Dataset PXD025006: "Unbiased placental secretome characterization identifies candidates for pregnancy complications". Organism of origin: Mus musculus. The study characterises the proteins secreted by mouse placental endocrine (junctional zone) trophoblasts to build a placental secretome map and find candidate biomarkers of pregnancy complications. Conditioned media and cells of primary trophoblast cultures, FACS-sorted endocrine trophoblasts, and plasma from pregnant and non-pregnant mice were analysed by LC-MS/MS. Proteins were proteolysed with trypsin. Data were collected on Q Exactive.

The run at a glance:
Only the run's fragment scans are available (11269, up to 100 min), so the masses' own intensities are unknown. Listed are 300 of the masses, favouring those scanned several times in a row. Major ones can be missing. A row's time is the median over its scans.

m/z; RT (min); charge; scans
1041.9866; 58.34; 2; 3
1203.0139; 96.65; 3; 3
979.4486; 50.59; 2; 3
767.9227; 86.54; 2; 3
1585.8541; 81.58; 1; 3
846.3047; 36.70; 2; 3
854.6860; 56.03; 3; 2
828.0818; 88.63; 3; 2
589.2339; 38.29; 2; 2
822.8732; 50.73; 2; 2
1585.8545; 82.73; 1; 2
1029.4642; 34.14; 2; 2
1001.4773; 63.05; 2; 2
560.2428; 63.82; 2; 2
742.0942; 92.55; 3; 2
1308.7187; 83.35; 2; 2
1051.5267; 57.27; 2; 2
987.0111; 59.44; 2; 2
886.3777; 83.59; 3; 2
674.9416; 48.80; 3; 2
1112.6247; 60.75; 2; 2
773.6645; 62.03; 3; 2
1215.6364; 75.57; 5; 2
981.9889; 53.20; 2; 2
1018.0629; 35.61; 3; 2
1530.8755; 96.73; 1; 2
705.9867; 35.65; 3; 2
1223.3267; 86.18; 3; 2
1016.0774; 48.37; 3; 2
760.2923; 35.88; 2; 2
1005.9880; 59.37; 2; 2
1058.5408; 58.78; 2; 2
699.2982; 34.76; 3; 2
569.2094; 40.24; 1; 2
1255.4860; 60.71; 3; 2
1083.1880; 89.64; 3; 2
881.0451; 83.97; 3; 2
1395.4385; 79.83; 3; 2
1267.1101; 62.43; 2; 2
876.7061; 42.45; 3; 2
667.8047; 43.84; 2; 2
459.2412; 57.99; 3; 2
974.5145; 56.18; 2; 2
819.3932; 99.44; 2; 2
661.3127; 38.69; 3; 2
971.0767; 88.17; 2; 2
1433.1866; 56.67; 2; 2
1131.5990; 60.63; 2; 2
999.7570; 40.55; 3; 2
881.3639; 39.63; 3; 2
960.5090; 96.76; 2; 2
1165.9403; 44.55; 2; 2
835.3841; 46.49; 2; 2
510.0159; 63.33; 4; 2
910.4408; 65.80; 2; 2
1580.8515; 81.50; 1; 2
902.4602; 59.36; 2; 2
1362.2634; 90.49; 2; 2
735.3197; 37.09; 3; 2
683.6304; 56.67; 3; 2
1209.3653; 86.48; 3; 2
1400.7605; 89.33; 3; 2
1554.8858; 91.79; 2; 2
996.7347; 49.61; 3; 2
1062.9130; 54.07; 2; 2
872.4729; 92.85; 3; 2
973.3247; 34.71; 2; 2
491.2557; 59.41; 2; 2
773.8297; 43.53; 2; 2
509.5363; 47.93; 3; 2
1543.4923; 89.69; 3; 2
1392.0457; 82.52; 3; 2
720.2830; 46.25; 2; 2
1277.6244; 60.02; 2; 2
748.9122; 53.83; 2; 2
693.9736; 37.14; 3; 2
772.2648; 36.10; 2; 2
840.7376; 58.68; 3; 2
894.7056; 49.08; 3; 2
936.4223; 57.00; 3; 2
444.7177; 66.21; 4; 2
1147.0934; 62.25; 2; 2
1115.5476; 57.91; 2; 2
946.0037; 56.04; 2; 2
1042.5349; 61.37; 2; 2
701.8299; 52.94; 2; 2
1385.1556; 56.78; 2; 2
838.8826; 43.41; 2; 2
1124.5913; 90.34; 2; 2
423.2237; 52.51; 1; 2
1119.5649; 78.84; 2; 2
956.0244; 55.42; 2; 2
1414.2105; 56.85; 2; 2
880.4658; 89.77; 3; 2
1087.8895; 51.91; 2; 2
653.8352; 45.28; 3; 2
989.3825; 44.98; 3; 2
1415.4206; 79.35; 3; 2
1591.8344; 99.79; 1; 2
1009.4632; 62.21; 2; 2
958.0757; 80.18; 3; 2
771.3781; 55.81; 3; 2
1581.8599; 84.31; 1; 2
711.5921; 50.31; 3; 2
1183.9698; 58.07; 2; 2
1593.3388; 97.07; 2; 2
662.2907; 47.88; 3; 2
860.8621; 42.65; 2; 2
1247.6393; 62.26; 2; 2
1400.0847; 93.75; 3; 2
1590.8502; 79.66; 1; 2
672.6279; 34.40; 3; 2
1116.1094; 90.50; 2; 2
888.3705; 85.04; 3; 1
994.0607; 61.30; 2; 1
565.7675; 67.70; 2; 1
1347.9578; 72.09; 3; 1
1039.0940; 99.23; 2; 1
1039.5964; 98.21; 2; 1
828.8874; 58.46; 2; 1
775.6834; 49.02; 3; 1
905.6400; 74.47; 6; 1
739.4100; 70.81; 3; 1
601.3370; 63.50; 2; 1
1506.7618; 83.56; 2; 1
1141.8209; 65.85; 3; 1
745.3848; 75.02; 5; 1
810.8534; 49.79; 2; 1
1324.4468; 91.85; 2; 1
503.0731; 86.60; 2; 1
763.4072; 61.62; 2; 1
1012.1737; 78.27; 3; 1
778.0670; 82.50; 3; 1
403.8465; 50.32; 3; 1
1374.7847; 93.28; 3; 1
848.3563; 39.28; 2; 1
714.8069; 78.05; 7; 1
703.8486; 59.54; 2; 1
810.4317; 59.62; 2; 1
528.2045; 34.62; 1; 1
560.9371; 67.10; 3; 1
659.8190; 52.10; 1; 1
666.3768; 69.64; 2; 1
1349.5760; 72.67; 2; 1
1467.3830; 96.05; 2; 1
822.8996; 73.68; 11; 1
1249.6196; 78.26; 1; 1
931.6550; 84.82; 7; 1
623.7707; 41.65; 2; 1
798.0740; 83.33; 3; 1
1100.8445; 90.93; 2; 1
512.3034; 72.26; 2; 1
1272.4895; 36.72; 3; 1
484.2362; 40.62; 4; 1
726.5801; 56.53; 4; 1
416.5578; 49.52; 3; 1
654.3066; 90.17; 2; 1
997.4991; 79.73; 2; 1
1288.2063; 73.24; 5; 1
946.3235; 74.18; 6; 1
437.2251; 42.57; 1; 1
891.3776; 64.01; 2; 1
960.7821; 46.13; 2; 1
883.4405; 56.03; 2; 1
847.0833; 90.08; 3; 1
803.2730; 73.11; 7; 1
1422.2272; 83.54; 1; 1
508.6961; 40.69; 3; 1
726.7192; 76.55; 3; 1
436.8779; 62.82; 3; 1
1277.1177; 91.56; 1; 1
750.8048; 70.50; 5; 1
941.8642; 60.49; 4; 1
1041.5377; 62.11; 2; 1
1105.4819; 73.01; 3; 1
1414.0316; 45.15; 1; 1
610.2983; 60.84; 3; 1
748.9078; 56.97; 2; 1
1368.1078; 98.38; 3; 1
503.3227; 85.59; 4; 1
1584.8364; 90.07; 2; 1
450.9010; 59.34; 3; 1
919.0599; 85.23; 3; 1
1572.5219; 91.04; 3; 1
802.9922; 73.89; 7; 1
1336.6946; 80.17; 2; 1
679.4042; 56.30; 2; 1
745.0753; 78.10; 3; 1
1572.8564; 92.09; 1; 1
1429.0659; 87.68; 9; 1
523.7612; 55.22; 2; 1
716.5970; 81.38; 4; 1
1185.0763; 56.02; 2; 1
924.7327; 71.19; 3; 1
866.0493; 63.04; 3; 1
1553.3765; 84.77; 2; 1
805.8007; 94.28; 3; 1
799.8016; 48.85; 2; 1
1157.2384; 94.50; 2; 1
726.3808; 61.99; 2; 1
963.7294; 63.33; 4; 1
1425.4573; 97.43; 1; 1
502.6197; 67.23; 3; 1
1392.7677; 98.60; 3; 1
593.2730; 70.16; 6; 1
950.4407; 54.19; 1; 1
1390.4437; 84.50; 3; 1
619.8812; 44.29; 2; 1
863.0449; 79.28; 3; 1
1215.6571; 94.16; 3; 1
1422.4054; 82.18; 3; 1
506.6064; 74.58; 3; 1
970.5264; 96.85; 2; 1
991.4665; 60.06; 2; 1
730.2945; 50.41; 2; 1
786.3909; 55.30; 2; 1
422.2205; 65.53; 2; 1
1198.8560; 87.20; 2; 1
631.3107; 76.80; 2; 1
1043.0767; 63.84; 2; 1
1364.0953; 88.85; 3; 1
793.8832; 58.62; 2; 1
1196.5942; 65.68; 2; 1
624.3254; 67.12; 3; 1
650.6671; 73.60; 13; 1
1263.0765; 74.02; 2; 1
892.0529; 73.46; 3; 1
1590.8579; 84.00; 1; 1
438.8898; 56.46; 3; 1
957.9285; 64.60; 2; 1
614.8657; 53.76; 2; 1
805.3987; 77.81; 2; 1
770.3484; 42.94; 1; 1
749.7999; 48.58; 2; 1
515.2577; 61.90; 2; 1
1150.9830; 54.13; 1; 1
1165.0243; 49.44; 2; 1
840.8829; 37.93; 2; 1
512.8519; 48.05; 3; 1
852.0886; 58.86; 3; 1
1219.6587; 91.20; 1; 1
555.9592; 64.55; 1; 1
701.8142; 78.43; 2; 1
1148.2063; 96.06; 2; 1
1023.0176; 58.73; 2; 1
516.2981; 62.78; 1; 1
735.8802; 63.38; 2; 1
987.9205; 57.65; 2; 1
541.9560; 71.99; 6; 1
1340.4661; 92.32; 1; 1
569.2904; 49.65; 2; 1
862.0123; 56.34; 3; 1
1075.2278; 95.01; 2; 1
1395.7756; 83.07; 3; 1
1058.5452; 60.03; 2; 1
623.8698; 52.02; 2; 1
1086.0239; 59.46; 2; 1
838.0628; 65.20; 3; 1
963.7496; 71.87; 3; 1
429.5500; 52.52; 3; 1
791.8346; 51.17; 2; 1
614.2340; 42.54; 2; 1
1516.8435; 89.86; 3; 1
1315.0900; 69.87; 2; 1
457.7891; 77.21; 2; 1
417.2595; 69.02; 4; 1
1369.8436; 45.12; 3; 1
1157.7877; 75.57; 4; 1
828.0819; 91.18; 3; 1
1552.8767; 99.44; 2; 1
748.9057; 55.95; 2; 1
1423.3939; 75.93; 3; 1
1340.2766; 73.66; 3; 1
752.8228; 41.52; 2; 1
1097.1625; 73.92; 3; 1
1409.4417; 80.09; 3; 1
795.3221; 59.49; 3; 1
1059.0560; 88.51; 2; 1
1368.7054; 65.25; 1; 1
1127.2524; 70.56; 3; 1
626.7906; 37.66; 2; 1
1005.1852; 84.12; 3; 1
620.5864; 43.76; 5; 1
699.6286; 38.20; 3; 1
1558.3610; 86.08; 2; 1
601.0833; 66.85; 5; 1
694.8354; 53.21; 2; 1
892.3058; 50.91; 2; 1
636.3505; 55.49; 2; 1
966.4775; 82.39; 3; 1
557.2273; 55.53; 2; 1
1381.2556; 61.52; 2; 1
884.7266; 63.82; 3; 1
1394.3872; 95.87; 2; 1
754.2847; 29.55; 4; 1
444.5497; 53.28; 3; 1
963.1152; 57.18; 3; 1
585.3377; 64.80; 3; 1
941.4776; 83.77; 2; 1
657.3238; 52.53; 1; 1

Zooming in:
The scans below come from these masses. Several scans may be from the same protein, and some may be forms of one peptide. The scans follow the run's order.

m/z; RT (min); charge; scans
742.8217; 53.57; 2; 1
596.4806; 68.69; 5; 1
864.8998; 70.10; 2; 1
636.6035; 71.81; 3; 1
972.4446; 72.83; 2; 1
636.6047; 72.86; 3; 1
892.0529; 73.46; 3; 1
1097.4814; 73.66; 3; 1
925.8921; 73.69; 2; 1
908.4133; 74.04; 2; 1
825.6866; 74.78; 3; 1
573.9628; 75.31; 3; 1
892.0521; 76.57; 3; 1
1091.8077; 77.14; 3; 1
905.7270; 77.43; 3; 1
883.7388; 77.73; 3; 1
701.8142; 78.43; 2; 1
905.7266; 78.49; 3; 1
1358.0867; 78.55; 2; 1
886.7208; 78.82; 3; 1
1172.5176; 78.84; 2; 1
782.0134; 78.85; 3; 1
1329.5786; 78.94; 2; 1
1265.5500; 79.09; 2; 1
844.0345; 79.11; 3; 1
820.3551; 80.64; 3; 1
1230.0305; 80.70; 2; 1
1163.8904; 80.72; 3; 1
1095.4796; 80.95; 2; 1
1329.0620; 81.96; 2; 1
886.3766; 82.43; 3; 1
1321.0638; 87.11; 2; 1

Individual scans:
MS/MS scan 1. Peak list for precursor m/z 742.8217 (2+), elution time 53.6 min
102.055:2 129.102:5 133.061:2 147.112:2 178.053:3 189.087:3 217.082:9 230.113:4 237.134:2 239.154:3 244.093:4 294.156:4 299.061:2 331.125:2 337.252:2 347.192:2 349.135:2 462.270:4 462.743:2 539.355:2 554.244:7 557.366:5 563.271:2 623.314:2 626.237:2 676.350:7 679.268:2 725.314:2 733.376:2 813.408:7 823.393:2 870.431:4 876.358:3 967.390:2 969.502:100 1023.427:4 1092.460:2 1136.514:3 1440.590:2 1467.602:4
Peaks accounted for: {"y1-H2O": 129.10, "y1": 147.11, "b2": 230.11, "y9": 1092.46}
Proposed sequence: TQYFQSM[+15.9949]TDYGK 0.45

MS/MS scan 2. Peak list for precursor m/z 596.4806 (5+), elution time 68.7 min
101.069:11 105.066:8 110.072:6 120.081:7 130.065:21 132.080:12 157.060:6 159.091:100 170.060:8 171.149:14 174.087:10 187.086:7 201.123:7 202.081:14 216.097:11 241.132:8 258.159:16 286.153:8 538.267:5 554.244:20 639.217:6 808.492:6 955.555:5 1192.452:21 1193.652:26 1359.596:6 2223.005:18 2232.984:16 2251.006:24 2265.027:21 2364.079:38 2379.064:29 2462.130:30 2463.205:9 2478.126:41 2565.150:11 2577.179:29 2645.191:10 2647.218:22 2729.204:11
Peaks accounted for: none made
Proposed sequence: unknown

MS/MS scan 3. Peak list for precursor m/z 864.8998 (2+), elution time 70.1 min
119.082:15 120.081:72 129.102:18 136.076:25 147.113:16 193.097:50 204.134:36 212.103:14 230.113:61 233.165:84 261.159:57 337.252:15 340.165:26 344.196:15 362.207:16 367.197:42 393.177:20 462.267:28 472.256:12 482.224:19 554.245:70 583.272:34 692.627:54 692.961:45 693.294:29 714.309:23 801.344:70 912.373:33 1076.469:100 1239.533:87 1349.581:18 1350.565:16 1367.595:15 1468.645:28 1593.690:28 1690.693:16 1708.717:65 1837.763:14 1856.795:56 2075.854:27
Peaks accounted for: {"imm(F)": 120.08, "y1-H2O": 129.10, "imm(Y)": 136.08, "y1": 147.11, "y2": 204.13, "int(TQ-H2O)": 212.10, "int(TQ)": 230.11, "a2": 233.17, "b2": 261.16, "b3-H2O": 344.20, "b3": 362.21, "y3": 367.20, "int(TQY)": 393.18, "b4-H2O": 472.26, "y4": 482.22, "y5": 583.27, "y6": 714.31, "y7": 801.34, "y8-NH3": 912.37, "y9": 1076.47, "y10": 1239.53, "y11-H2O": 1349.58, "y11-NH3": 1350.57, "y11": 1367.60, "y12": 1468.65}
Proposed sequence: LFTQYFQSMTDYGK 0.99

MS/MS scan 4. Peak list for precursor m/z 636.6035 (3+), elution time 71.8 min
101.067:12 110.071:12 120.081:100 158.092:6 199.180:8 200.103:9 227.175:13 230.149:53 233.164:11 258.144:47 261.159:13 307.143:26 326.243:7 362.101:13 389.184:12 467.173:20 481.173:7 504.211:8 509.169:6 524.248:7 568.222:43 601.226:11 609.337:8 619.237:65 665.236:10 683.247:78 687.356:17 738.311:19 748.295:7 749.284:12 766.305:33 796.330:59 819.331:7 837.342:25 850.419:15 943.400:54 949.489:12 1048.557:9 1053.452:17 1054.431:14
Peaks accounted for: {"imm(F)": 120.08, "int(AQ)": 200.10, "a2": 230.15, "int(FL-CO)": 233.16, "b2": 258.14, "int(FL)": 261.16, "y2": 307.14, "int(MDD)": 362.10, "b3": 389.18, "y3": 467.17, "b4": 504.21, "int(MDDF)": 509.17, "y4": 568.22, "b5-H2O": 601.23, "b5": 619.24, "y5-H2O": 665.24, "y5": 683.25, "a6": 738.31, "b6-H2O": 748.30, "b6": 766.31, "y6": 796.33, "b7-H2O": 819.33, "b7": 837.34, "y7": 943.40, "y8-H2O": 1053.45, "y8-NH3": 1054.43}
Proposed sequence: [+57.0215]-TVMDDFAQFLDTC[+57.0215]C[+57.0215]K 0.75

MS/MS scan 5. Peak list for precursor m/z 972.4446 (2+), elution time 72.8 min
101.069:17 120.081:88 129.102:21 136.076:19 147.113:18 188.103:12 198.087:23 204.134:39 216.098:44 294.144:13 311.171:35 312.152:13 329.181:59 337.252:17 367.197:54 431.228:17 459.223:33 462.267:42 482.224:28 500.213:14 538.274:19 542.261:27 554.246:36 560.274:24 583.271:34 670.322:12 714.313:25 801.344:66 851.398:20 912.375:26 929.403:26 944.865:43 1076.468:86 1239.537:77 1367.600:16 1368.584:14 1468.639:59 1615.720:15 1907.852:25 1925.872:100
Relative to scan 3, this peptide measures about 215.09 Da heavier. Recurring here: scan 3's y4, y5, y6, y7, y9, y10, y11 and y12.
Peaks accounted for: {"imm(F)": 120.08, "y1-H2O": 129.10, "imm(Y)": 136.08, "y1": 147.11, "a2": 188.10, "b2-H2O": 198.09, "y2": 204.13, "b2": 216.10, "b3-H2O": 311.17, "b3-NH3": 312.15, "b3": 329.18, "y3": 367.20, "b4-NH3": 459.22, "y4": 482.22, "b5-NH3": 560.27, "y5": 583.27, "y6": 714.31, "y7": 801.34, "b7-NH3": 851.40, "y8-NH3": 912.38, "y8": 929.40, "y9": 1076.47, "y10": 1239.54, "y11": 1367.60, "y12": 1468.64, "y13": 1615.72}
Proposed sequence: QSLFTQYFQSMTDYGK 0.99

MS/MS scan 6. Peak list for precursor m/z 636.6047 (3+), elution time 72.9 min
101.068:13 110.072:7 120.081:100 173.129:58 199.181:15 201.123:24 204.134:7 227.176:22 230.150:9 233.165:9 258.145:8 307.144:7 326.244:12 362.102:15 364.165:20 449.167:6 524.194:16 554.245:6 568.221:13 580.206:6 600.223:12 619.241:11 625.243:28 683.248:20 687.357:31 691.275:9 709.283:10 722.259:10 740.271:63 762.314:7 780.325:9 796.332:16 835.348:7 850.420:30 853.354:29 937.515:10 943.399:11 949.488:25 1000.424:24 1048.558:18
Peaks accounted for: none made
Proposed sequence: no peptide assigned

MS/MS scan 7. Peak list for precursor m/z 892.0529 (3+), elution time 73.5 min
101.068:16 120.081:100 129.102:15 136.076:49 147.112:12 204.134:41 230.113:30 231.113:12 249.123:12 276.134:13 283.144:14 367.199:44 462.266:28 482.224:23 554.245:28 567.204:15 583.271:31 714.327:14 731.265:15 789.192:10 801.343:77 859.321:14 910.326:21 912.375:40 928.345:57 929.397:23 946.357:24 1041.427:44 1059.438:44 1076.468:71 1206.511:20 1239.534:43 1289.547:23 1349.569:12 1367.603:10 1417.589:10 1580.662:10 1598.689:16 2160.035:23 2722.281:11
Compared with scan 5, the neutral mass is about 730.26 Da heavier. Shared peaks include that scan's y3, y4, y5, y7, y8, y9, y10 and y11. Shifted by that mass: scan 5's b2 to 946.36 (b9 here), b3 to 1059.44 (b10 here).
Peaks accounted for: {"imm(F)": 120.08, "y1-H2O": 129.10, "imm(Y)": 136.08, "y1": 147.11, "y2": 204.13, "int(TQ)": 230.11, "int(FT-H2O)": 231.11, "int(FT)": 249.12, "int(FQ)": 276.13, "y3": 367.20, "y4": 482.22, "b6-NH3": 567.20, "y5": 583.27, "b7": 731.27, "y7": 801.34, "b8": 859.32, "y8-NH3": 912.38, "b9-H2O": 928.35, "y8": 929.40, "b9": 946.36, "b10-H2O": 1041.43, "b10": 1059.44, "y9": 1076.47, "b11": 1206.51, "y10": 1239.53, "b12-H2O": 1289.55, "y11-H2O": 1349.57, "y11": 1367.60, "b13-H2O": 1417.59, "b14-H2O": 1580.66, "b14": 1598.69}
Proposed sequence: QADGPDM[+15.9949]QSLFTQYFQSMTDYGK 0.99

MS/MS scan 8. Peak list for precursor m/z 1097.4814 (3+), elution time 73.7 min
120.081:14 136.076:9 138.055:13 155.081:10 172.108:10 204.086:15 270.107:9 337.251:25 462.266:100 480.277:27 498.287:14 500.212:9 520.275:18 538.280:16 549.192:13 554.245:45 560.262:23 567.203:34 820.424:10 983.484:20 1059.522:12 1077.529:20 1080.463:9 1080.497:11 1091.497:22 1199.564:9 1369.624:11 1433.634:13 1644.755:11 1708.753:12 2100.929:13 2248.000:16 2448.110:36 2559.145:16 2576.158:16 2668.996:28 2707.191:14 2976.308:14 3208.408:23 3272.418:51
Relative to scan 7, this peptide measures about 616.29 Da heavier. Moved by the same mass: that scan's y2 to 820.42 (y7 here), y3 to 983.48 (y8 here), y5 to 1199.56 (y10 here).
Peaks accounted for: {"imm(F)": 120.08, "imm(Y)": 136.08, "a2": 172.11, "int(DGP)": 270.11, "y4": 520.28, "b6-NH3": 567.20, "y7": 820.42, "y8": 983.48, "y9-H2O": 1080.50, "y10": 1199.56, "y12-CH4SO": 1369.62, "y12": 1433.63, "y14-CH4SO": 1644.76, "y14": 1708.75, "y17": 2100.93, "y18": 2248.00, "y20": 2448.11, "y21-NH3": 2559.15, "y21": 2576.16, "y22": 2707.19, "y25": 2976.31}
Proposed sequence: QADGPDMQSLFTQYFQSM[+15.9949]TDYGKDLMEK 0.90

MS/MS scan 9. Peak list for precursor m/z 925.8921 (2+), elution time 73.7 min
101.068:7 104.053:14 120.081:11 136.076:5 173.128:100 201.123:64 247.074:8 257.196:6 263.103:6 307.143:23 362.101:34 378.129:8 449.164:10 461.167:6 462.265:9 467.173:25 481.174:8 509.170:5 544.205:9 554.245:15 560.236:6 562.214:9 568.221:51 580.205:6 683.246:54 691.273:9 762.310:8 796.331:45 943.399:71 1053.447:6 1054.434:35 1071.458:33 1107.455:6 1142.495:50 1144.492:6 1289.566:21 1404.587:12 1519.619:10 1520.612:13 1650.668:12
Peaks accounted for: {"imm(M)": 104.05, "imm(F)": 120.08, "a2": 173.13, "b2": 201.12, "int(MD)": 247.07, "int(DF)": 263.10, "y2": 307.14, "int(MDD)": 362.10, "int(DDF)": 378.13, "y3-H2O": 449.16, "int(VMDD)": 461.17, "y3": 467.17, "int(MDDF)": 509.17, "b5-H2O": 544.21, "b5": 562.21, "y4": 568.22, "y5": 683.25, "b6-H2O": 691.27, "b7-H2O": 762.31, "y6": 796.33, "y7": 943.40, "y8-H2O": 1053.45, "y8-NH3": 1054.43, "y8": 1071.46, "y9": 1142.50, "y10": 1289.57, "y11": 1404.59, "y12": 1519.62, "y12 M+1": 1520.61, "y13": 1650.67}
Proposed sequence: TVMDDFAQFLDTC[+57.0215]C[+57.0215]K 0.99

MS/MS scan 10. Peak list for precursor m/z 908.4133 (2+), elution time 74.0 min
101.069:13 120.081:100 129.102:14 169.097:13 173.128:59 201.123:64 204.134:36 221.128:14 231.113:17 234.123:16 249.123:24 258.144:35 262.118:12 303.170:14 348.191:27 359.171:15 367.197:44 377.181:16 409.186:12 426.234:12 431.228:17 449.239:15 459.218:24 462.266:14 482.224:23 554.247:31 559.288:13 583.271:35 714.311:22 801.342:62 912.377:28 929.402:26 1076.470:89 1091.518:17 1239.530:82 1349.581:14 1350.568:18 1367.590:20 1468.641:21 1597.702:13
Relative to scan 3, the neutral mass is about 87.03 Da heavier. Recurring here: that scan's y4, y5, y6, y7, y9, y10, y11 and y12. Shifted by that mass: scan 3's b2 to 348.19 (b3 here), b3 to 449.24 (b4 here).
Peaks accounted for: {"imm(F)": 120.08, "y1-H2O": 129.10, "a2": 173.13, "b2": 201.12, "y2": 204.13, "int(FT-CO)": 221.13, "int(FT-H2O)": 231.11, "int(FT)": 249.12, "b3": 348.19, "int(FTQ-H2O)": 359.17, "y3": 367.20, "int(FTQ)": 377.18, "b4-H2O": 431.23, "b4": 449.24, "y4": 482.22, "b5-H2O": 559.29, "y5": 583.27, "y6": 714.31, "y7": 801.34, "y8-NH3": 912.38, "y8": 929.40, "y9": 1076.47, "y10": 1239.53, "y11-H2O": 1349.58, "y11-NH3": 1350.57, "y11": 1367.59, "y12": 1468.64, "y13-H2O": 1597.70}
Proposed sequence: SLFTQYFQSMTDYGK 0.99

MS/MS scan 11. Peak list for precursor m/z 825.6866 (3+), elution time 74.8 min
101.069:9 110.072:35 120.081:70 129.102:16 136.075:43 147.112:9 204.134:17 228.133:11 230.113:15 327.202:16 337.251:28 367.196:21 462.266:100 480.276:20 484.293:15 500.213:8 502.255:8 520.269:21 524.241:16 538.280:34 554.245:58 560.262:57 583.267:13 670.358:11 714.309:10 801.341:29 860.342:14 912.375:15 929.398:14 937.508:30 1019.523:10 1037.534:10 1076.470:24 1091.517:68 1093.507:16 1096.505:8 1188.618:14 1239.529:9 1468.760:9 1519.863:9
Compared with scan 7, this peptide measures about 199.10 Da lighter. Recurring here: scan 7's y1, y2, y3, y5, y7, y8, y9 and y10. Shifted by that mass: that scan's b10 to 860.34 (b8 here).
Peaks accounted for: {"imm(Q)": 101.07, "imm(F)": 120.08, "y1-H2O": 129.10, "imm(Y)": 136.08, "y1": 147.11, "y2": 204.13, "y3": 367.20, "y5": 583.27, "y6": 714.31, "y7": 801.34, "b8": 860.34, "y8-NH3": 912.38, "y8": 929.40, "y9": 1076.47, "y10": 1239.53}
Proposed sequence: DGPDM[+15.9949]QSLFTQYFQSMTDYGK 0.85; alternatively DGP[+15.9949]DMQSLFTQYFQSMTDYGK 0.10
The site of the modification is ambiguous.

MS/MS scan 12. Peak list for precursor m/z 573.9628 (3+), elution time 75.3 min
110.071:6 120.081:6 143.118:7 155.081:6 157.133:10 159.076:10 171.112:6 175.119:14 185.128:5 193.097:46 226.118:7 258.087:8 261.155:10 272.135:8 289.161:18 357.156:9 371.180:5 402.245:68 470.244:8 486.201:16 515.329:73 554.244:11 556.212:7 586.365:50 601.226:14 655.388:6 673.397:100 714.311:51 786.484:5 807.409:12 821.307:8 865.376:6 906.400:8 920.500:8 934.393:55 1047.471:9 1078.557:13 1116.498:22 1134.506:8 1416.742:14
Peaks accounted for: {"a1": 143.12, "int(AI-CO)": 157.13, "int(SA)": 159.08, "b1": 171.11, "y1": 175.12, "int(AI)": 185.13, "y2-NH3": 272.14, "y2": 289.16, "int(PC[+57.0215]V)": 357.16, "y3": 402.25, "int(PC[+57.0215]VE)": 486.20, "y4": 515.33, "y5": 586.37, "int(PC[+57.0215]VED)": 601.23, "y6-H2O": 655.39, "y6": 673.40, "y7": 786.48, "a7": 906.40, "b7": 934.39, "b8": 1047.47, "b9-H2O": 1116.50, "b9": 1134.51}
Proposed sequence: [+57.0215]-LPC[+57.0215]VEDYLSAILNR 0.40; alternatively LPC[+57.0215]VED[+57.0215]YLSAILNR 0.20; alternatively LPC[+57.0215]VE[+57.0215]DYLSAILNR 0.10
The site of the modification is ambiguous.

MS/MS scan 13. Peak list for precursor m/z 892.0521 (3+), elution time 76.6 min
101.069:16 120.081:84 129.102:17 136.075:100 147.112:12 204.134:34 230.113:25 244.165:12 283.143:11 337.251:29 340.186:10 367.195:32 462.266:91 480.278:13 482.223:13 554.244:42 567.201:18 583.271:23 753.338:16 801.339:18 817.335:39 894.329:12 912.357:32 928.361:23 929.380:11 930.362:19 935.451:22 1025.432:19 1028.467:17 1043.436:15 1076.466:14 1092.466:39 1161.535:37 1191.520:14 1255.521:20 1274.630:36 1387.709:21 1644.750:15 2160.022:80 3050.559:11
The same precursor as scan 7, but 3 min later. A modification may sit on another residue here, which would move the fragments between the two sites. Recurring here: scan 7's y1, y2, y3, y4 and y5.
Peaks accounted for: {"imm(F)": 120.08, "y1-H2O": 129.10, "imm(Y)": 136.08, "y1": 147.11, "y2": 204.13, "int(TQ)": 230.11, "y3": 367.20, "y4": 482.22, "b6-NH3": 567.20, "y5": 583.27, "y7-CH4SO": 753.34, "y7": 817.34, "b9-H2O": 912.36, "y8-NH3": 928.36, "b9": 930.36, "b10-H2O": 1025.43, "y9-CH4SO": 1028.47, "b10": 1043.44, "y9": 1092.47, "y10-CH4SO": 1191.52, "y10": 1255.52}
Proposed sequence: QADGPDMQSLFTQYFQSM[+15.9949]TDYGK 0.90

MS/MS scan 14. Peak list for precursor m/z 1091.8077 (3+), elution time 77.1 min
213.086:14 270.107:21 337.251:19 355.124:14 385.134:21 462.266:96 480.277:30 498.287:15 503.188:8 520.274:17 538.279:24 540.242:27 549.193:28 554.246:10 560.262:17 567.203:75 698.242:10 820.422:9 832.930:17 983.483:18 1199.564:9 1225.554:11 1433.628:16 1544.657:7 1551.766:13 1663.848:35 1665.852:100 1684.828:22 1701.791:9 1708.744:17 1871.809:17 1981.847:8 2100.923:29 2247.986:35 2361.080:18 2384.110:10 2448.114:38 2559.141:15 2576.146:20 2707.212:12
Relative to scan 8, the neutral mass is about 17.02 Da lighter. The peaks in common include scan 8's y10, y12, y14, y17, y18, y20, y21 and y22.
Peaks accounted for: {"int(PD)": 213.09, "a3": 270.11, "b4": 355.12, "int(DGPD)": 385.13, "y4": 520.27, "int(FTQY)": 540.24, "b6-H2O": 549.19, "b6": 567.20, "b7": 698.24, "y7": 820.42, "y8": 983.48, "y10": 1199.56, "y12": 1433.63, "y13-NH3": 1544.66, "y14": 1708.74, "y15": 1871.81, "y16-H2O": 1981.85, "y17": 2100.92, "y18": 2247.99, "y19": 2361.08, "y20-CH4SO": 2384.11, "y20": 2448.11, "y21-NH3": 2559.14, "y21": 2576.15, "y22": 2707.21}
Proposed sequence: [-17.0265]-QADGPDMQSLFTQYFQSM[+15.9949]TDYGKDLMEK 0.99

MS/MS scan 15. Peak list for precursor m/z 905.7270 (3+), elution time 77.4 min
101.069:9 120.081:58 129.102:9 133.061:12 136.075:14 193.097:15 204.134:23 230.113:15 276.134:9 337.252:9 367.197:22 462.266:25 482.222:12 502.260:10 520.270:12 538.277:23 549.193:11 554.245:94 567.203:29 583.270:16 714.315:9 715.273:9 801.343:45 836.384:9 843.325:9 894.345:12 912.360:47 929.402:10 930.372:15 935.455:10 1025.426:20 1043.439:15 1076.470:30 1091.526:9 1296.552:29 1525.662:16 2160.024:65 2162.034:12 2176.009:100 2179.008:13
Peaks accounted for: none made
Proposed sequence: unassigned

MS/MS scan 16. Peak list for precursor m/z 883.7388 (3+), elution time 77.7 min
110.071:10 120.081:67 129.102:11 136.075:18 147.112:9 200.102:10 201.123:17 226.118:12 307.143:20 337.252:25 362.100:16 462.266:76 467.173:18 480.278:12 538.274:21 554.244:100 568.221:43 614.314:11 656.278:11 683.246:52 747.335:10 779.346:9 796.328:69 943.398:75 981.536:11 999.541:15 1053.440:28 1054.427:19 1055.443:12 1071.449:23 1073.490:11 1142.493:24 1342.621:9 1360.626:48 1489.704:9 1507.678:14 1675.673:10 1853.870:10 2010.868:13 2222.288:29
Against scan 9, this peptide measures about 798.42 Da heavier. Shared peaks include that scan's y2, y3, y4, y5, y6, y7, y8 and y9. Shifted by that mass: that scan's b2 to 999.54 (b9 here), b5 to 1360.63 (b12 here).
Peaks accounted for: {"imm(F)": 120.08, "y1-H2O": 129.10, "y1": 147.11, "int(AQ)": 200.10, "int(TV)": 201.12, "b3-H2O": 226.12, "y2": 307.14, "int(MDD)": 362.10, "y3": 467.17, "y4": 568.22, "b6": 614.31, "y5": 683.25, "y6": 796.33, "y7": 943.40, "b9-H2O": 981.54, "b9": 999.54, "y8-H2O": 1053.44, "y8-NH3": 1054.43, "y8": 1071.45, "y9": 1142.49, "b12-H2O": 1342.62, "b12": 1360.63, "b13-H2O": 1489.70, "b16": 1853.87}
Proposed sequence: ATAEQLK[+57.0215]TVMDDFAQFLDTC[+57.0215]C[+57.0215]K 0.65

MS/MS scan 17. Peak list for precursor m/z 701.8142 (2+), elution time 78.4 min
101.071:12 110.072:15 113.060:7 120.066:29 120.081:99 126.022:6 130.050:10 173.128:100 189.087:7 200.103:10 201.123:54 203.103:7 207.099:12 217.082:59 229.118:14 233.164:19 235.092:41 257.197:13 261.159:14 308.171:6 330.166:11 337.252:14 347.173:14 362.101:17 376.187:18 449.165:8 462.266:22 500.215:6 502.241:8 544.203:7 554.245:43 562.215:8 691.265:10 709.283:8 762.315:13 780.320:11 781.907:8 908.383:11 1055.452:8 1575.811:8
Compared with scan 9, this peptide measures about 448.16 Da lighter. Shared peaks include that scan's b2 and b5. Moved by the same mass: scan 9's y4 to 120.07 (y1 here), y5 to 235.09 (y2 here).
Peaks accounted for: {"imm(Q)": 101.07, "y1": 120.07, "imm(F)": 120.08, "a2": 173.13, "int(AQ)": 200.10, "b2": 201.12, "y2-H2O": 217.08, "int(LD)": 229.12, "int(FL-CO)": 233.16, "y2": 235.09, "int(FL)": 261.16, "y3-H2O": 330.17, "int(FAQ)": 347.17, "int(MDD)": 362.10, "int(FLD)": 376.19, "int(DDFA)": 449.17, "b5-H2O": 544.20, "b5": 562.22, "b6-H2O": 691.27, "b6": 709.28, "b7-H2O": 762.32, "b7": 780.32, "b8": 908.38, "b9": 1055.45}
Proposed sequence: TVMDDFAQFLDT 0.99

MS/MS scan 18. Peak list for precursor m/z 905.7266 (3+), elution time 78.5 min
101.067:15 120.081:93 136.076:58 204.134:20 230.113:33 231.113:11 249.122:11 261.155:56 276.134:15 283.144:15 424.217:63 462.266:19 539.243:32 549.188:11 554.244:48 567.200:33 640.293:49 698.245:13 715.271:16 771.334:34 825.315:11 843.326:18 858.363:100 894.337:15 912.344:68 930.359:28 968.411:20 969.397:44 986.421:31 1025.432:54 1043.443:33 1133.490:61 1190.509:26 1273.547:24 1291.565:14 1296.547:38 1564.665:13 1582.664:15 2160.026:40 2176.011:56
Peaks accounted for: none made
Proposed sequence: unassigned

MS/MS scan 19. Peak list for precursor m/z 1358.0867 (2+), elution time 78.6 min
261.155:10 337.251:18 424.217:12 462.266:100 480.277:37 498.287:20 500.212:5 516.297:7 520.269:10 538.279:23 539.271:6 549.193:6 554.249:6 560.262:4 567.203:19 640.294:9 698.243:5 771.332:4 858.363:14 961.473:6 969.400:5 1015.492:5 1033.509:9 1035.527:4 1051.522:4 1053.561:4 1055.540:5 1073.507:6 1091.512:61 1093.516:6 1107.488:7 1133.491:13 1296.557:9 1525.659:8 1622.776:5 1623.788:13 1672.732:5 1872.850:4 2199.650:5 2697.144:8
Peaks accounted for: none made
Proposed sequence: not identified

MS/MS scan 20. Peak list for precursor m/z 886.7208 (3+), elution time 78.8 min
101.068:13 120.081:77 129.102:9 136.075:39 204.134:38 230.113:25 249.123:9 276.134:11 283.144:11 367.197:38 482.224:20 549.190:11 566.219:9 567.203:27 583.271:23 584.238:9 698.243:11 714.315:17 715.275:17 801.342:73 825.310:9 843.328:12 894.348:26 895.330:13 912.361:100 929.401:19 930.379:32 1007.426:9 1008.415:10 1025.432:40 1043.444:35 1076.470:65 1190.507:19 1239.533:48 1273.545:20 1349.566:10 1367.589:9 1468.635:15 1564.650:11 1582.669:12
Against scan 13, the neutral mass is about 15.99 Da lighter. Recurring here: that scan's b10, y2, y3, y4 and y5. Moved by the same mass: scan 13's y7 to 801.34, y9 to 1076.47, y10 to 1239.53.
Peaks accounted for: {"imm(F)": 120.08, "y1-H2O": 129.10, "imm(Y)": 136.08, "y2": 204.13, "int(TQ)": 230.11, "int(FT)": 249.12, "int(FQ)": 276.13, "y3": 367.20, "y4": 482.22, "b6-H2O": 566.22, "b6-NH3": 567.20, "y5": 583.27, "b7-NH3": 698.24, "y6": 714.32, "b7": 715.28, "y7": 801.34, "b8-H2O": 825.31, "b8": 843.33, "y8": 929.40, "b10-H2O": 1025.43, "b10": 1043.44, "y9": 1076.47, "b11": 1190.51, "y10": 1239.53, "b12-H2O": 1273.55, "y11": 1367.59, "y12": 1468.64, "b14": 1582.67}
Proposed sequence: QADGPDMQSLFTQYFQSMTDYGK 0.99

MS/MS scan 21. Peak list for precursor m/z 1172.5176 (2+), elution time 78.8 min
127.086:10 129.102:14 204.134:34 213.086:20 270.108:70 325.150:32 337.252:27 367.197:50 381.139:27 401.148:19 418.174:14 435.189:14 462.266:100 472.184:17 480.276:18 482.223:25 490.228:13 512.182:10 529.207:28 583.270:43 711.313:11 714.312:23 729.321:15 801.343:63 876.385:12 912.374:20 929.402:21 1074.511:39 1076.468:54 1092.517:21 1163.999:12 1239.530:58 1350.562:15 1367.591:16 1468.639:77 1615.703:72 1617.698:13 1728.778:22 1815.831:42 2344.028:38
Relative to scan 20, the neutral mass is about 314.12 Da lighter. Recurring here: that scan's y5, y6, y7, y8, y9, y10, y11 and y12. Shifted by that mass: scan 20's b7 to 401.15 (b4 here), b8 to 529.21 (b5 here), b10 to 729.32 (b7 here), b11 to 876.39 (b8 here).
Peaks accounted for: {"a2": 127.09, "y1-H2O": 129.10, "y2": 204.13, "int(PD)": 213.09, "b3": 270.11, "y3": 367.20, "b4": 401.15, "int(PDMQ)": 472.18, "y4": 482.22, "b5-NH3": 512.18, "b5": 529.21, "y5": 583.27, "b7-H2O": 711.31, "y6": 714.31, "b7": 729.32, "y7": 801.34, "b8": 876.39, "y8-NH3": 912.37, "y8": 929.40, "y9": 1076.47, "precursor-NH3++": 1164.00, "y10": 1239.53, "y11-NH3": 1350.56, "y11": 1367.59, "y12": 1468.64, "y13": 1615.70, "y14": 1728.78, "y15": 1815.83, "precursor": 2344.03}
Proposed sequence: GPDMQSLFTQYFQSMTDYGK 0.99

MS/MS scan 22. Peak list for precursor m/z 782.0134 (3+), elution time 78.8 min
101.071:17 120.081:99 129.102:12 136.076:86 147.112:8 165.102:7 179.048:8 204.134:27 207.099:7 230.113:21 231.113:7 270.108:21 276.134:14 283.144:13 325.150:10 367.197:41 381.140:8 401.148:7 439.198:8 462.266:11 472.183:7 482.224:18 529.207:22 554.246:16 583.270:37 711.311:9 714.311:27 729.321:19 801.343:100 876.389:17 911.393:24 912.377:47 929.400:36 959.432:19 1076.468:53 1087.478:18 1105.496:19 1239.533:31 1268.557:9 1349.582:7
Same neutral mass as scan 21, at another charge and at about the same time. The peaks in common include scan 21's y3, y4, y5, y6, y7, y8, y9 and y10.
Peaks accounted for: {"imm(Q)": 101.07, "imm(F)": 120.08, "y1-H2O": 129.10, "imm(Y)": 136.08, "y1": 147.11, "y2": 204.13, "int(TQ)": 230.11, "b3": 270.11, "int(FQ)": 276.13, "y3": 367.20, "b4": 401.15, "int(QYF)": 439.20, "int(PDMQ)": 472.18, "y4": 482.22, "b5": 529.21, "y5": 583.27, "b7-H2O": 711.31, "y6": 714.31, "b7": 729.32, "y7": 801.34, "b8": 876.39, "y8-H2O": 911.39, "y8-NH3": 912.38, "y8": 929.40, "b9-H2O": 959.43, "y9": 1076.47, "b10-H2O": 1087.48, "b10": 1105.50, "y10": 1239.53, "b11": 1268.56, "y11-H2O": 1349.58}
Proposed sequence: GPDMQSLFTQYFQSMTDYGK 0.99

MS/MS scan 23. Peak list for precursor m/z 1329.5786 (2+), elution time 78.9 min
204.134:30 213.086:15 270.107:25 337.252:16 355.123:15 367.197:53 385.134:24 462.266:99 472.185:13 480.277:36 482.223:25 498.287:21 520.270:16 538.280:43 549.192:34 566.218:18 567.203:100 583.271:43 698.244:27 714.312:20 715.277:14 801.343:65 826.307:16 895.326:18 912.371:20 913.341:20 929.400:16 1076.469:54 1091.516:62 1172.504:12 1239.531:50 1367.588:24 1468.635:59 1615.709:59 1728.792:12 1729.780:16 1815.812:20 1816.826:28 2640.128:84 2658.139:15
The same neutral mass as scan 20, at another charge and at about the same time. The peaks in common include scan 20's y5, y6, y7, y8, y9, y10, y11 and y12.
Peaks accounted for: {"y2": 204.13, "int(PD)": 213.09, "int(DGP)": 270.11, "b4-NH3": 355.12, "y3": 367.20, "int(DGPD)": 385.13, "int(PDMQ)": 472.19, "y4": 482.22, "b6-H2O": 566.22, "b6-NH3": 567.20, "y5": 583.27, "b7-NH3": 698.24, "y6": 714.31, "y7": 801.34, "b8-NH3": 826.31, "y8-NH3": 912.37, "b9-NH3": 913.34, "y8": 929.40, "y9": 1076.47, "y20++": 1172.50, "y10": 1239.53, "y11": 1367.59, "y12": 1468.64, "y13": 1615.71, "y14": 1728.79, "y15": 1815.81, "y15 M+1": 1816.83, "precursor": 2658.14}
Proposed sequence: QADGPDMQSLFTQYFQSMTDYGK 0.99

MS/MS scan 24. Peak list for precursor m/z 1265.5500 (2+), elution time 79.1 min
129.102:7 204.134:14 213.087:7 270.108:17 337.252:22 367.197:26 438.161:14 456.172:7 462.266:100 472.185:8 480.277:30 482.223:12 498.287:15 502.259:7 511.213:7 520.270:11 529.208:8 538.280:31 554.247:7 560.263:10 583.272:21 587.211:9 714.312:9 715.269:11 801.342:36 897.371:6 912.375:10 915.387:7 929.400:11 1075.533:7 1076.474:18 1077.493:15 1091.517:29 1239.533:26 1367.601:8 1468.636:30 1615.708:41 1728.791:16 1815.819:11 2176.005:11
Relative to scan 20, the neutral mass is about 128.06 Da lighter. The peaks in common include that scan's y5, y6, y7, y8, y9, y10, y11 and y12. Shifted by that mass: scan 20's b7 to 587.21 (b6 here), b8 to 715.27 (b7 here), b10 to 915.39 (b9 here).
Peaks accounted for: {"y1-H2O": 129.10, "y2": 204.13, "int(PD)": 213.09, "int(DGP)": 270.11, "y3": 367.20, "b5-H2O": 438.16, "b5": 456.17, "int(PDMQ)": 472.19, "y4": 482.22, "y5": 583.27, "b6": 587.21, "y6": 714.31, "b7": 715.27, "y7": 801.34, "b9-H2O": 897.37, "y8-NH3": 912.38, "b9": 915.39, "y8": 929.40, "y9": 1076.47, "y10": 1239.53, "y11": 1367.60, "y12": 1468.64, "y13": 1615.71, "y14": 1728.79, "y15": 1815.82}
Proposed sequence: ADGPDMQSLFTQYFQSMTDYGK 0.99

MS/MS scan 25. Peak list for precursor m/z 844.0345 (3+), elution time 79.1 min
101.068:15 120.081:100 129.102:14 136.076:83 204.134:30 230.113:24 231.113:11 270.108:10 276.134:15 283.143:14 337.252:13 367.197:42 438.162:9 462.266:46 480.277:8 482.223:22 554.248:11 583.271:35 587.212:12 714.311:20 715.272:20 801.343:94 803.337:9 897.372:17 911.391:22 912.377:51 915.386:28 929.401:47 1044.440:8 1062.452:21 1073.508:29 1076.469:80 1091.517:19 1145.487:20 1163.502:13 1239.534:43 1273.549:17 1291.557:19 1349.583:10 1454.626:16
The same neutral mass as scan 24, in a different charge state and at about the same time. Shared peaks include that scan's y3, y4, y5, y6, y7, y8, y9 and y10.
Peaks accounted for: {"imm(F)": 120.08, "y1-H2O": 129.10, "imm(Y)": 136.08, "y2": 204.13, "int(TQ)": 230.11, "int(DGP)": 270.11, "int(FQ)": 276.13, "y3": 367.20, "b5-H2O": 438.16, "y4": 482.22, "y5": 583.27, "b6": 587.21, "y6": 714.31, "b7": 715.27, "y7": 801.34, "b9-H2O": 897.37, "y8-H2O": 911.39, "y8-NH3": 912.38, "b9": 915.39, "y8": 929.40, "b10-H2O": 1044.44, "b10": 1062.45, "y9": 1076.47, "b11-H2O": 1145.49, "b11": 1163.50, "y10": 1239.53, "b12-H2O": 1273.55, "b12": 1291.56, "y11-H2O": 1349.58, "b13": 1454.63}
Proposed sequence: ADGPDMQSLFTQYFQSMTDYGK 0.99

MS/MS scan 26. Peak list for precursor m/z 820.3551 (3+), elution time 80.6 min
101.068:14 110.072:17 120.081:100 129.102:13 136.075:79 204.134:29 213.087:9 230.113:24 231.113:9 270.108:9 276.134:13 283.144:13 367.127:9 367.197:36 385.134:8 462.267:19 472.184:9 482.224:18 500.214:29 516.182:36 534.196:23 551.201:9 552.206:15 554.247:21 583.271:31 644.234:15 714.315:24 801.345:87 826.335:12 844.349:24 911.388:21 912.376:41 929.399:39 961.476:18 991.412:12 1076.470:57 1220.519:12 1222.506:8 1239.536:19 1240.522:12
Against scan 11, the neutral mass is about 15.99 Da lighter. Shared peaks include that scan's y2, y3, y5, y6, y7, y8, y9 and y10. Moved by the same mass: scan 11's b8 to 844.35.
Peaks accounted for: {"imm(F)": 120.08, "y1-H2O": 129.10, "imm(Y)": 136.08, "y2": 204.13, "int(PD)": 213.09, "int(TQ)": 230.11, "b3": 270.11, "int(FQ)": 276.13, "b4-H2O": 367.13, "y3": 367.20, "b4": 385.13, "int(PDMQ)": 472.18, "y4": 482.22, "b5": 516.18, "y5": 583.27, "b6": 644.23, "y6": 714.32, "y7": 801.35, "b8-H2O": 826.34, "b8": 844.35, "y8-H2O": 911.39, "y8-NH3": 912.38, "y8": 929.40, "b9": 991.41, "y9": 1076.47, "b11": 1220.52, "y10-NH3": 1222.51, "y10": 1239.54}
Proposed sequence: DGPDMQSLFTQYFQSMTDYGK 0.99

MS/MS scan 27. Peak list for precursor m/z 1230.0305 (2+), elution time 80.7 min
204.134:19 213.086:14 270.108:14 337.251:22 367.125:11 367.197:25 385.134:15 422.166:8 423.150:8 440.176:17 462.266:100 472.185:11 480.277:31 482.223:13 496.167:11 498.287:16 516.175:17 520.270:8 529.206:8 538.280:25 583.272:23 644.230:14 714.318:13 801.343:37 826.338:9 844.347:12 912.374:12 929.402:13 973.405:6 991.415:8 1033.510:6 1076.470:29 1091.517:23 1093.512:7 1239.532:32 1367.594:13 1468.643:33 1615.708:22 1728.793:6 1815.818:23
The same neutral mass as scan 26, at another charge and at about the same time. The peaks in common include that scan's y3, y4, y5, y6, y7, y8, y9 and y10.
Peaks accounted for: {"y2": 204.13, "int(PD)": 213.09, "b3": 270.11, "b4-H2O": 367.13, "y3": 367.20, "b4": 385.13, "int(PDMQ)": 472.19, "y4": 482.22, "b5": 516.18, "y5": 583.27, "b6": 644.23, "y6": 714.32, "y7": 801.34, "b8-H2O": 826.34, "b8": 844.35, "y8-NH3": 912.37, "y8": 929.40, "b9-H2O": 973.41, "b9": 991.42, "y9": 1076.47, "y10": 1239.53, "y11": 1367.59, "y12": 1468.64, "y13": 1615.71, "y14": 1728.79, "y15": 1815.82}
Proposed sequence: DGPDMQSLFTQYFQSMTDYGK 0.99

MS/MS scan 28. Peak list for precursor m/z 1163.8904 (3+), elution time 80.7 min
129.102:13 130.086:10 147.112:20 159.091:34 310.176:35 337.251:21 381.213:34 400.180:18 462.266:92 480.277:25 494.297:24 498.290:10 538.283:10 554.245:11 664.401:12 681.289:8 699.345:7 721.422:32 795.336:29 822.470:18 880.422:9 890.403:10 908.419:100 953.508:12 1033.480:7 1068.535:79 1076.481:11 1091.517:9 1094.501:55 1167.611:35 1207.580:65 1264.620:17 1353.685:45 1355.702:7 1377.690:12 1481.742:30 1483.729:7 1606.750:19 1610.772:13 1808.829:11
Peaks accounted for: {"y1-H2O": 129.10, "y1-NH3": 130.09, "y1": 147.11, "imm(W)": 159.09, "y2": 310.18, "y3": 381.21, "int(GLND)": 400.18, "y4": 494.30, "y6": 664.40, "b7": 681.29, "y7": 721.42, "b8": 795.34, "y8": 822.47, "a9": 880.42, "b9-H2O": 890.40, "b9": 908.42, "y9": 953.51, "b20++": 1033.48, "y10": 1068.54, "b10-H2O": 1076.48, "b10": 1094.50, "y11": 1167.61, "b11": 1207.58, "y12": 1353.69, "b13": 1377.69, "y14": 1481.74, "b15": 1606.75, "y15": 1610.77, "b17": 1808.83}
Proposed sequence: HSVGNDANIWLGLNDMAAEGAWVDMTGGLLAYK 0.99

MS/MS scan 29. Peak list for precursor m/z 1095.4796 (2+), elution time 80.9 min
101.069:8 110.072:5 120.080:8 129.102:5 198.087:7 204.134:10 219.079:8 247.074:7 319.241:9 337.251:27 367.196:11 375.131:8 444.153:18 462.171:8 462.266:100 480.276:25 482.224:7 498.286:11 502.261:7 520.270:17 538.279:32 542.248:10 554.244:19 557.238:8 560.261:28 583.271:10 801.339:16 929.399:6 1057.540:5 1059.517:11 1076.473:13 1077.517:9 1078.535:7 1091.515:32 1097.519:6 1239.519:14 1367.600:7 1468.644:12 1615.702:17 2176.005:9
Compared with scan 22, the neutral mass is about 154.07 Da lighter. The peaks in common include that scan's y2, y3, y4, y5, y7, y8, y9 and y10. Moved by the same mass: that scan's b4 to 247.07 (b2 here), b5 to 375.13 (b3 here).
Peaks accounted for: {"imm(F)": 120.08, "y1-H2O": 129.10, "y2": 204.13, "a2": 219.08, "b2": 247.07, "y3": 367.20, "b3": 375.13, "b4-H2O": 444.15, "b4": 462.17, "y4": 482.22, "b5-H2O": 557.24, "y5": 583.27, "y7": 801.34, "y8": 929.40, "y9": 1076.47, "y10": 1239.52, "y11": 1367.60, "y12": 1468.64, "y13": 1615.70}
Proposed sequence: DMQSLFTQYFQSMTDYGK 0.99

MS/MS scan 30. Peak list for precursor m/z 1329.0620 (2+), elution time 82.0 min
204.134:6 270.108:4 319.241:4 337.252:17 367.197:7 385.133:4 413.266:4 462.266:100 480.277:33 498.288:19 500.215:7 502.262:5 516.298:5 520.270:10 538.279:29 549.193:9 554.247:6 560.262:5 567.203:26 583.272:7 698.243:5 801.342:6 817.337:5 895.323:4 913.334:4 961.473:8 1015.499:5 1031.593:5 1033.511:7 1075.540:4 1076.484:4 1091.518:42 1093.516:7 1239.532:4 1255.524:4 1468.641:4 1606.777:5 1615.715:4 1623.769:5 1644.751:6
Relative to scan 13, this peptide measures about 17.03 Da lighter. Shared peaks include that scan's y2, y3, y5, y7 and y10. Shifted by that mass: scan 13's b9 to 913.33.
Peaks accounted for: {"y2": 204.13, "a3": 270.11, "y3": 367.20, "b6-H2O": 549.19, "b6": 567.20, "y5": 583.27, "b7": 698.24, "y7": 817.34, "b9-H2O": 895.32, "b9": 913.33, "y10": 1255.52}
Proposed sequence: [-17.0265]-QADGPDMQSLFTQYFQSM[+15.9949]TDYGK 0.75; alternatively [-17.0265]-QADGPDM[+15.9949]QSLFTQYFQSMTDYGK 0.15
The site of the modification is ambiguous.

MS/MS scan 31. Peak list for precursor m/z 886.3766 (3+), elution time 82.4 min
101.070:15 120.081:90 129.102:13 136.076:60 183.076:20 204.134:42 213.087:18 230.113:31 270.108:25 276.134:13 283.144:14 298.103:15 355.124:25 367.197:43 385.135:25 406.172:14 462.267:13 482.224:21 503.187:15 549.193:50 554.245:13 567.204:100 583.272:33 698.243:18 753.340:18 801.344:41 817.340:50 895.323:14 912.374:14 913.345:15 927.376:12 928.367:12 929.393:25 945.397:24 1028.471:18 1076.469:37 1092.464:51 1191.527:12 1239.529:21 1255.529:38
Relative to scan 13, the neutral mass is about 17.03 Da lighter. Recurring here: scan 13's y2, y3, y4, y5, y7, y9 and y10.
Peaks accounted for: {"imm(Q)": 101.07, "imm(F)": 120.08, "y1-H2O": 129.10, "imm(Y)": 136.08, "b2": 183.08, "y2": 204.13, "int(PD)": 213.09, "int(TQ)": 230.11, "a3": 270.11, "int(FQ)": 276.13, "b3": 298.10, "b4": 355.12, "y3": 367.20, "int(DGPD)": 385.14, "y4": 482.22, "b6-H2O": 549.19, "b6": 567.20, "y5": 583.27, "b7": 698.24, "y7-CH4SO": 753.34, "y7": 817.34, "b9-H2O": 895.32, "y8-NH3": 928.37, "y8": 945.40, "y9-CH4SO": 1028.47, "y9": 1092.46, "y10-CH4SO": 1191.53, "y10": 1255.53}
Proposed sequence: [-17.0265]-QADGPDMQSLFTQYFQSM[+15.9949]TDYGK 0.99

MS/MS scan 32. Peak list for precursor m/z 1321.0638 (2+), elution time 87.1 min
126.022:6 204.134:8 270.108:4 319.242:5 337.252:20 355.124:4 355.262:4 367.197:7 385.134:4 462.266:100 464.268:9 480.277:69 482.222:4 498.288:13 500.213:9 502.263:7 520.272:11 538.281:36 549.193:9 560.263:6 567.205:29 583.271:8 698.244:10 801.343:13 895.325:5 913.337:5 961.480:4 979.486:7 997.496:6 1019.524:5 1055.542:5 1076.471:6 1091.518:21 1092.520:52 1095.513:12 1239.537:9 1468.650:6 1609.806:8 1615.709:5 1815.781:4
Compared with scan 31, the neutral mass is about 15.99 Da lighter. Recurring here: scan 31's b4, b6, b7, y2, y3, y4 and y5. Shifted by that mass: that scan's y7 to 801.34, y9 to 1076.47, y10 to 1239.54.
Peaks accounted for: {"y2": 204.13, "a3": 270.11, "b4": 355.12, "y3": 367.20, "int(DGPD)": 385.13, "y4": 482.22, "b6-H2O": 549.19, "b6": 567.21, "y5": 583.27, "b7": 698.24, "y7": 801.34, "b9-H2O": 895.33, "b9": 913.34, "y9": 1076.47, "y10": 1239.54, "y12": 1468.65, "y13": 1615.71}
Proposed sequence: [-17.0265]-QADGPDMQSLFTQYFQSMTDYGK 0.99

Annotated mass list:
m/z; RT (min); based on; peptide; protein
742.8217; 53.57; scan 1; TQYFQSM[+15.9949]TDYGK (only a guess); Apoa2, if the peptide is right
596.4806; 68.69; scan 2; unknown; -
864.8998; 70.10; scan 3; LFTQYFQSMTDYGK; Apoa2
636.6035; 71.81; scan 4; [+57.0215]-TVMDDFAQFLDTC[+57.0215]C[+57.0215]K (uncertain); Alb, if the peptide is right
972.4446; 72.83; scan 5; QSLFTQYFQSMTDYGK; Apoa2
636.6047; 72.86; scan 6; unknown; -
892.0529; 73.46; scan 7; QADGPDM[+15.9949]QSLFTQYFQSMTDYGK; Apoa2
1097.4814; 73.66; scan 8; QADGPDMQSLFTQYFQSM[+15.9949]TDYGKDLMEK; Apoa2
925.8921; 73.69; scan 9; TVMDDFAQFLDTC[+57.0215]C[+57.0215]K; Alb
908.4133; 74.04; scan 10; SLFTQYFQSMTDYGK; Apoa2
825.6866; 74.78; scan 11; DGPDM[+15.9949]QSLFTQYFQSMTDYGK (site uncertain); Apoa2
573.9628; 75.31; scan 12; [+57.0215]-LPC[+57.0215]VEDYLSAILNR (only a guess); Alb, if the peptide is right
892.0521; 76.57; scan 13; QADGPDMQSLFTQYFQSM[+15.9949]TDYGK; Apoa2
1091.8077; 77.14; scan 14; [-17.0265]-QADGPDMQSLFTQYFQSM[+15.9949]TDYGKDLMEK; Apoa2
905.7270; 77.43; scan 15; unknown; -
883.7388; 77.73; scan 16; ATAEQLK[+57.0215]TVMDDFAQFLDTC[+57.0215]C[+57.0215]K (uncertain); Alb, if the peptide is right
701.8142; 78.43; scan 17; TVMDDFAQFLDT; Alb
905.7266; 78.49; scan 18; unknown; -
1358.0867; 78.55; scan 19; unknown; -
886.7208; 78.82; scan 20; QADGPDMQSLFTQYFQSMTDYGK; Apoa2
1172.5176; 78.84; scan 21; GPDMQSLFTQYFQSMTDYGK; Apoa2
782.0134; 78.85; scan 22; GPDMQSLFTQYFQSMTDYGK; Apoa2
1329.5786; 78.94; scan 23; QADGPDMQSLFTQYFQSMTDYGK; Apoa2
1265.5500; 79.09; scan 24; ADGPDMQSLFTQYFQSMTDYGK; Apoa2
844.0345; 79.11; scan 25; ADGPDMQSLFTQYFQSMTDYGK; Apoa2
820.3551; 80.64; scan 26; DGPDMQSLFTQYFQSMTDYGK; Apoa2
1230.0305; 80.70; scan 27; DGPDMQSLFTQYFQSMTDYGK; Apoa2
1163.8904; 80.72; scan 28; HSVGNDANIWLGLNDMAAEGAWVDMTGGLLAYK; Clec3b
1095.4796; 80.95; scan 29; DMQSLFTQYFQSMTDYGK; Apoa2
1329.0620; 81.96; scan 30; [-17.0265]-QADGPDMQSLFTQYFQSM[+15.9949]TDYGK (site uncertain); Apoa2
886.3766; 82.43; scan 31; [-17.0265]-QADGPDMQSLFTQYFQSM[+15.9949]TDYGK; Apoa2
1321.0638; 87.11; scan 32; [-17.0265]-QADGPDMQSLFTQYFQSMTDYGK; Apoa2

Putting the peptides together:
- Scans 3, 5, 7, 8, 10, 11, 13, 14, 20, 21, 22, 23, 24, 25, 26, 27, 29, 30, 31 and 32: 9 peptides of Apolipoprotein A-II (Apoa2, P09813). These scans cover residues 24-51 of its 102 residues. Scan 1 may belong here too.
- Scans 9 and 17: 2 peptides of Albumin (Alb, P07724). These scans cover residues 570-584 of its 608 residues. Scans 4, 12 and 16 may belong here too.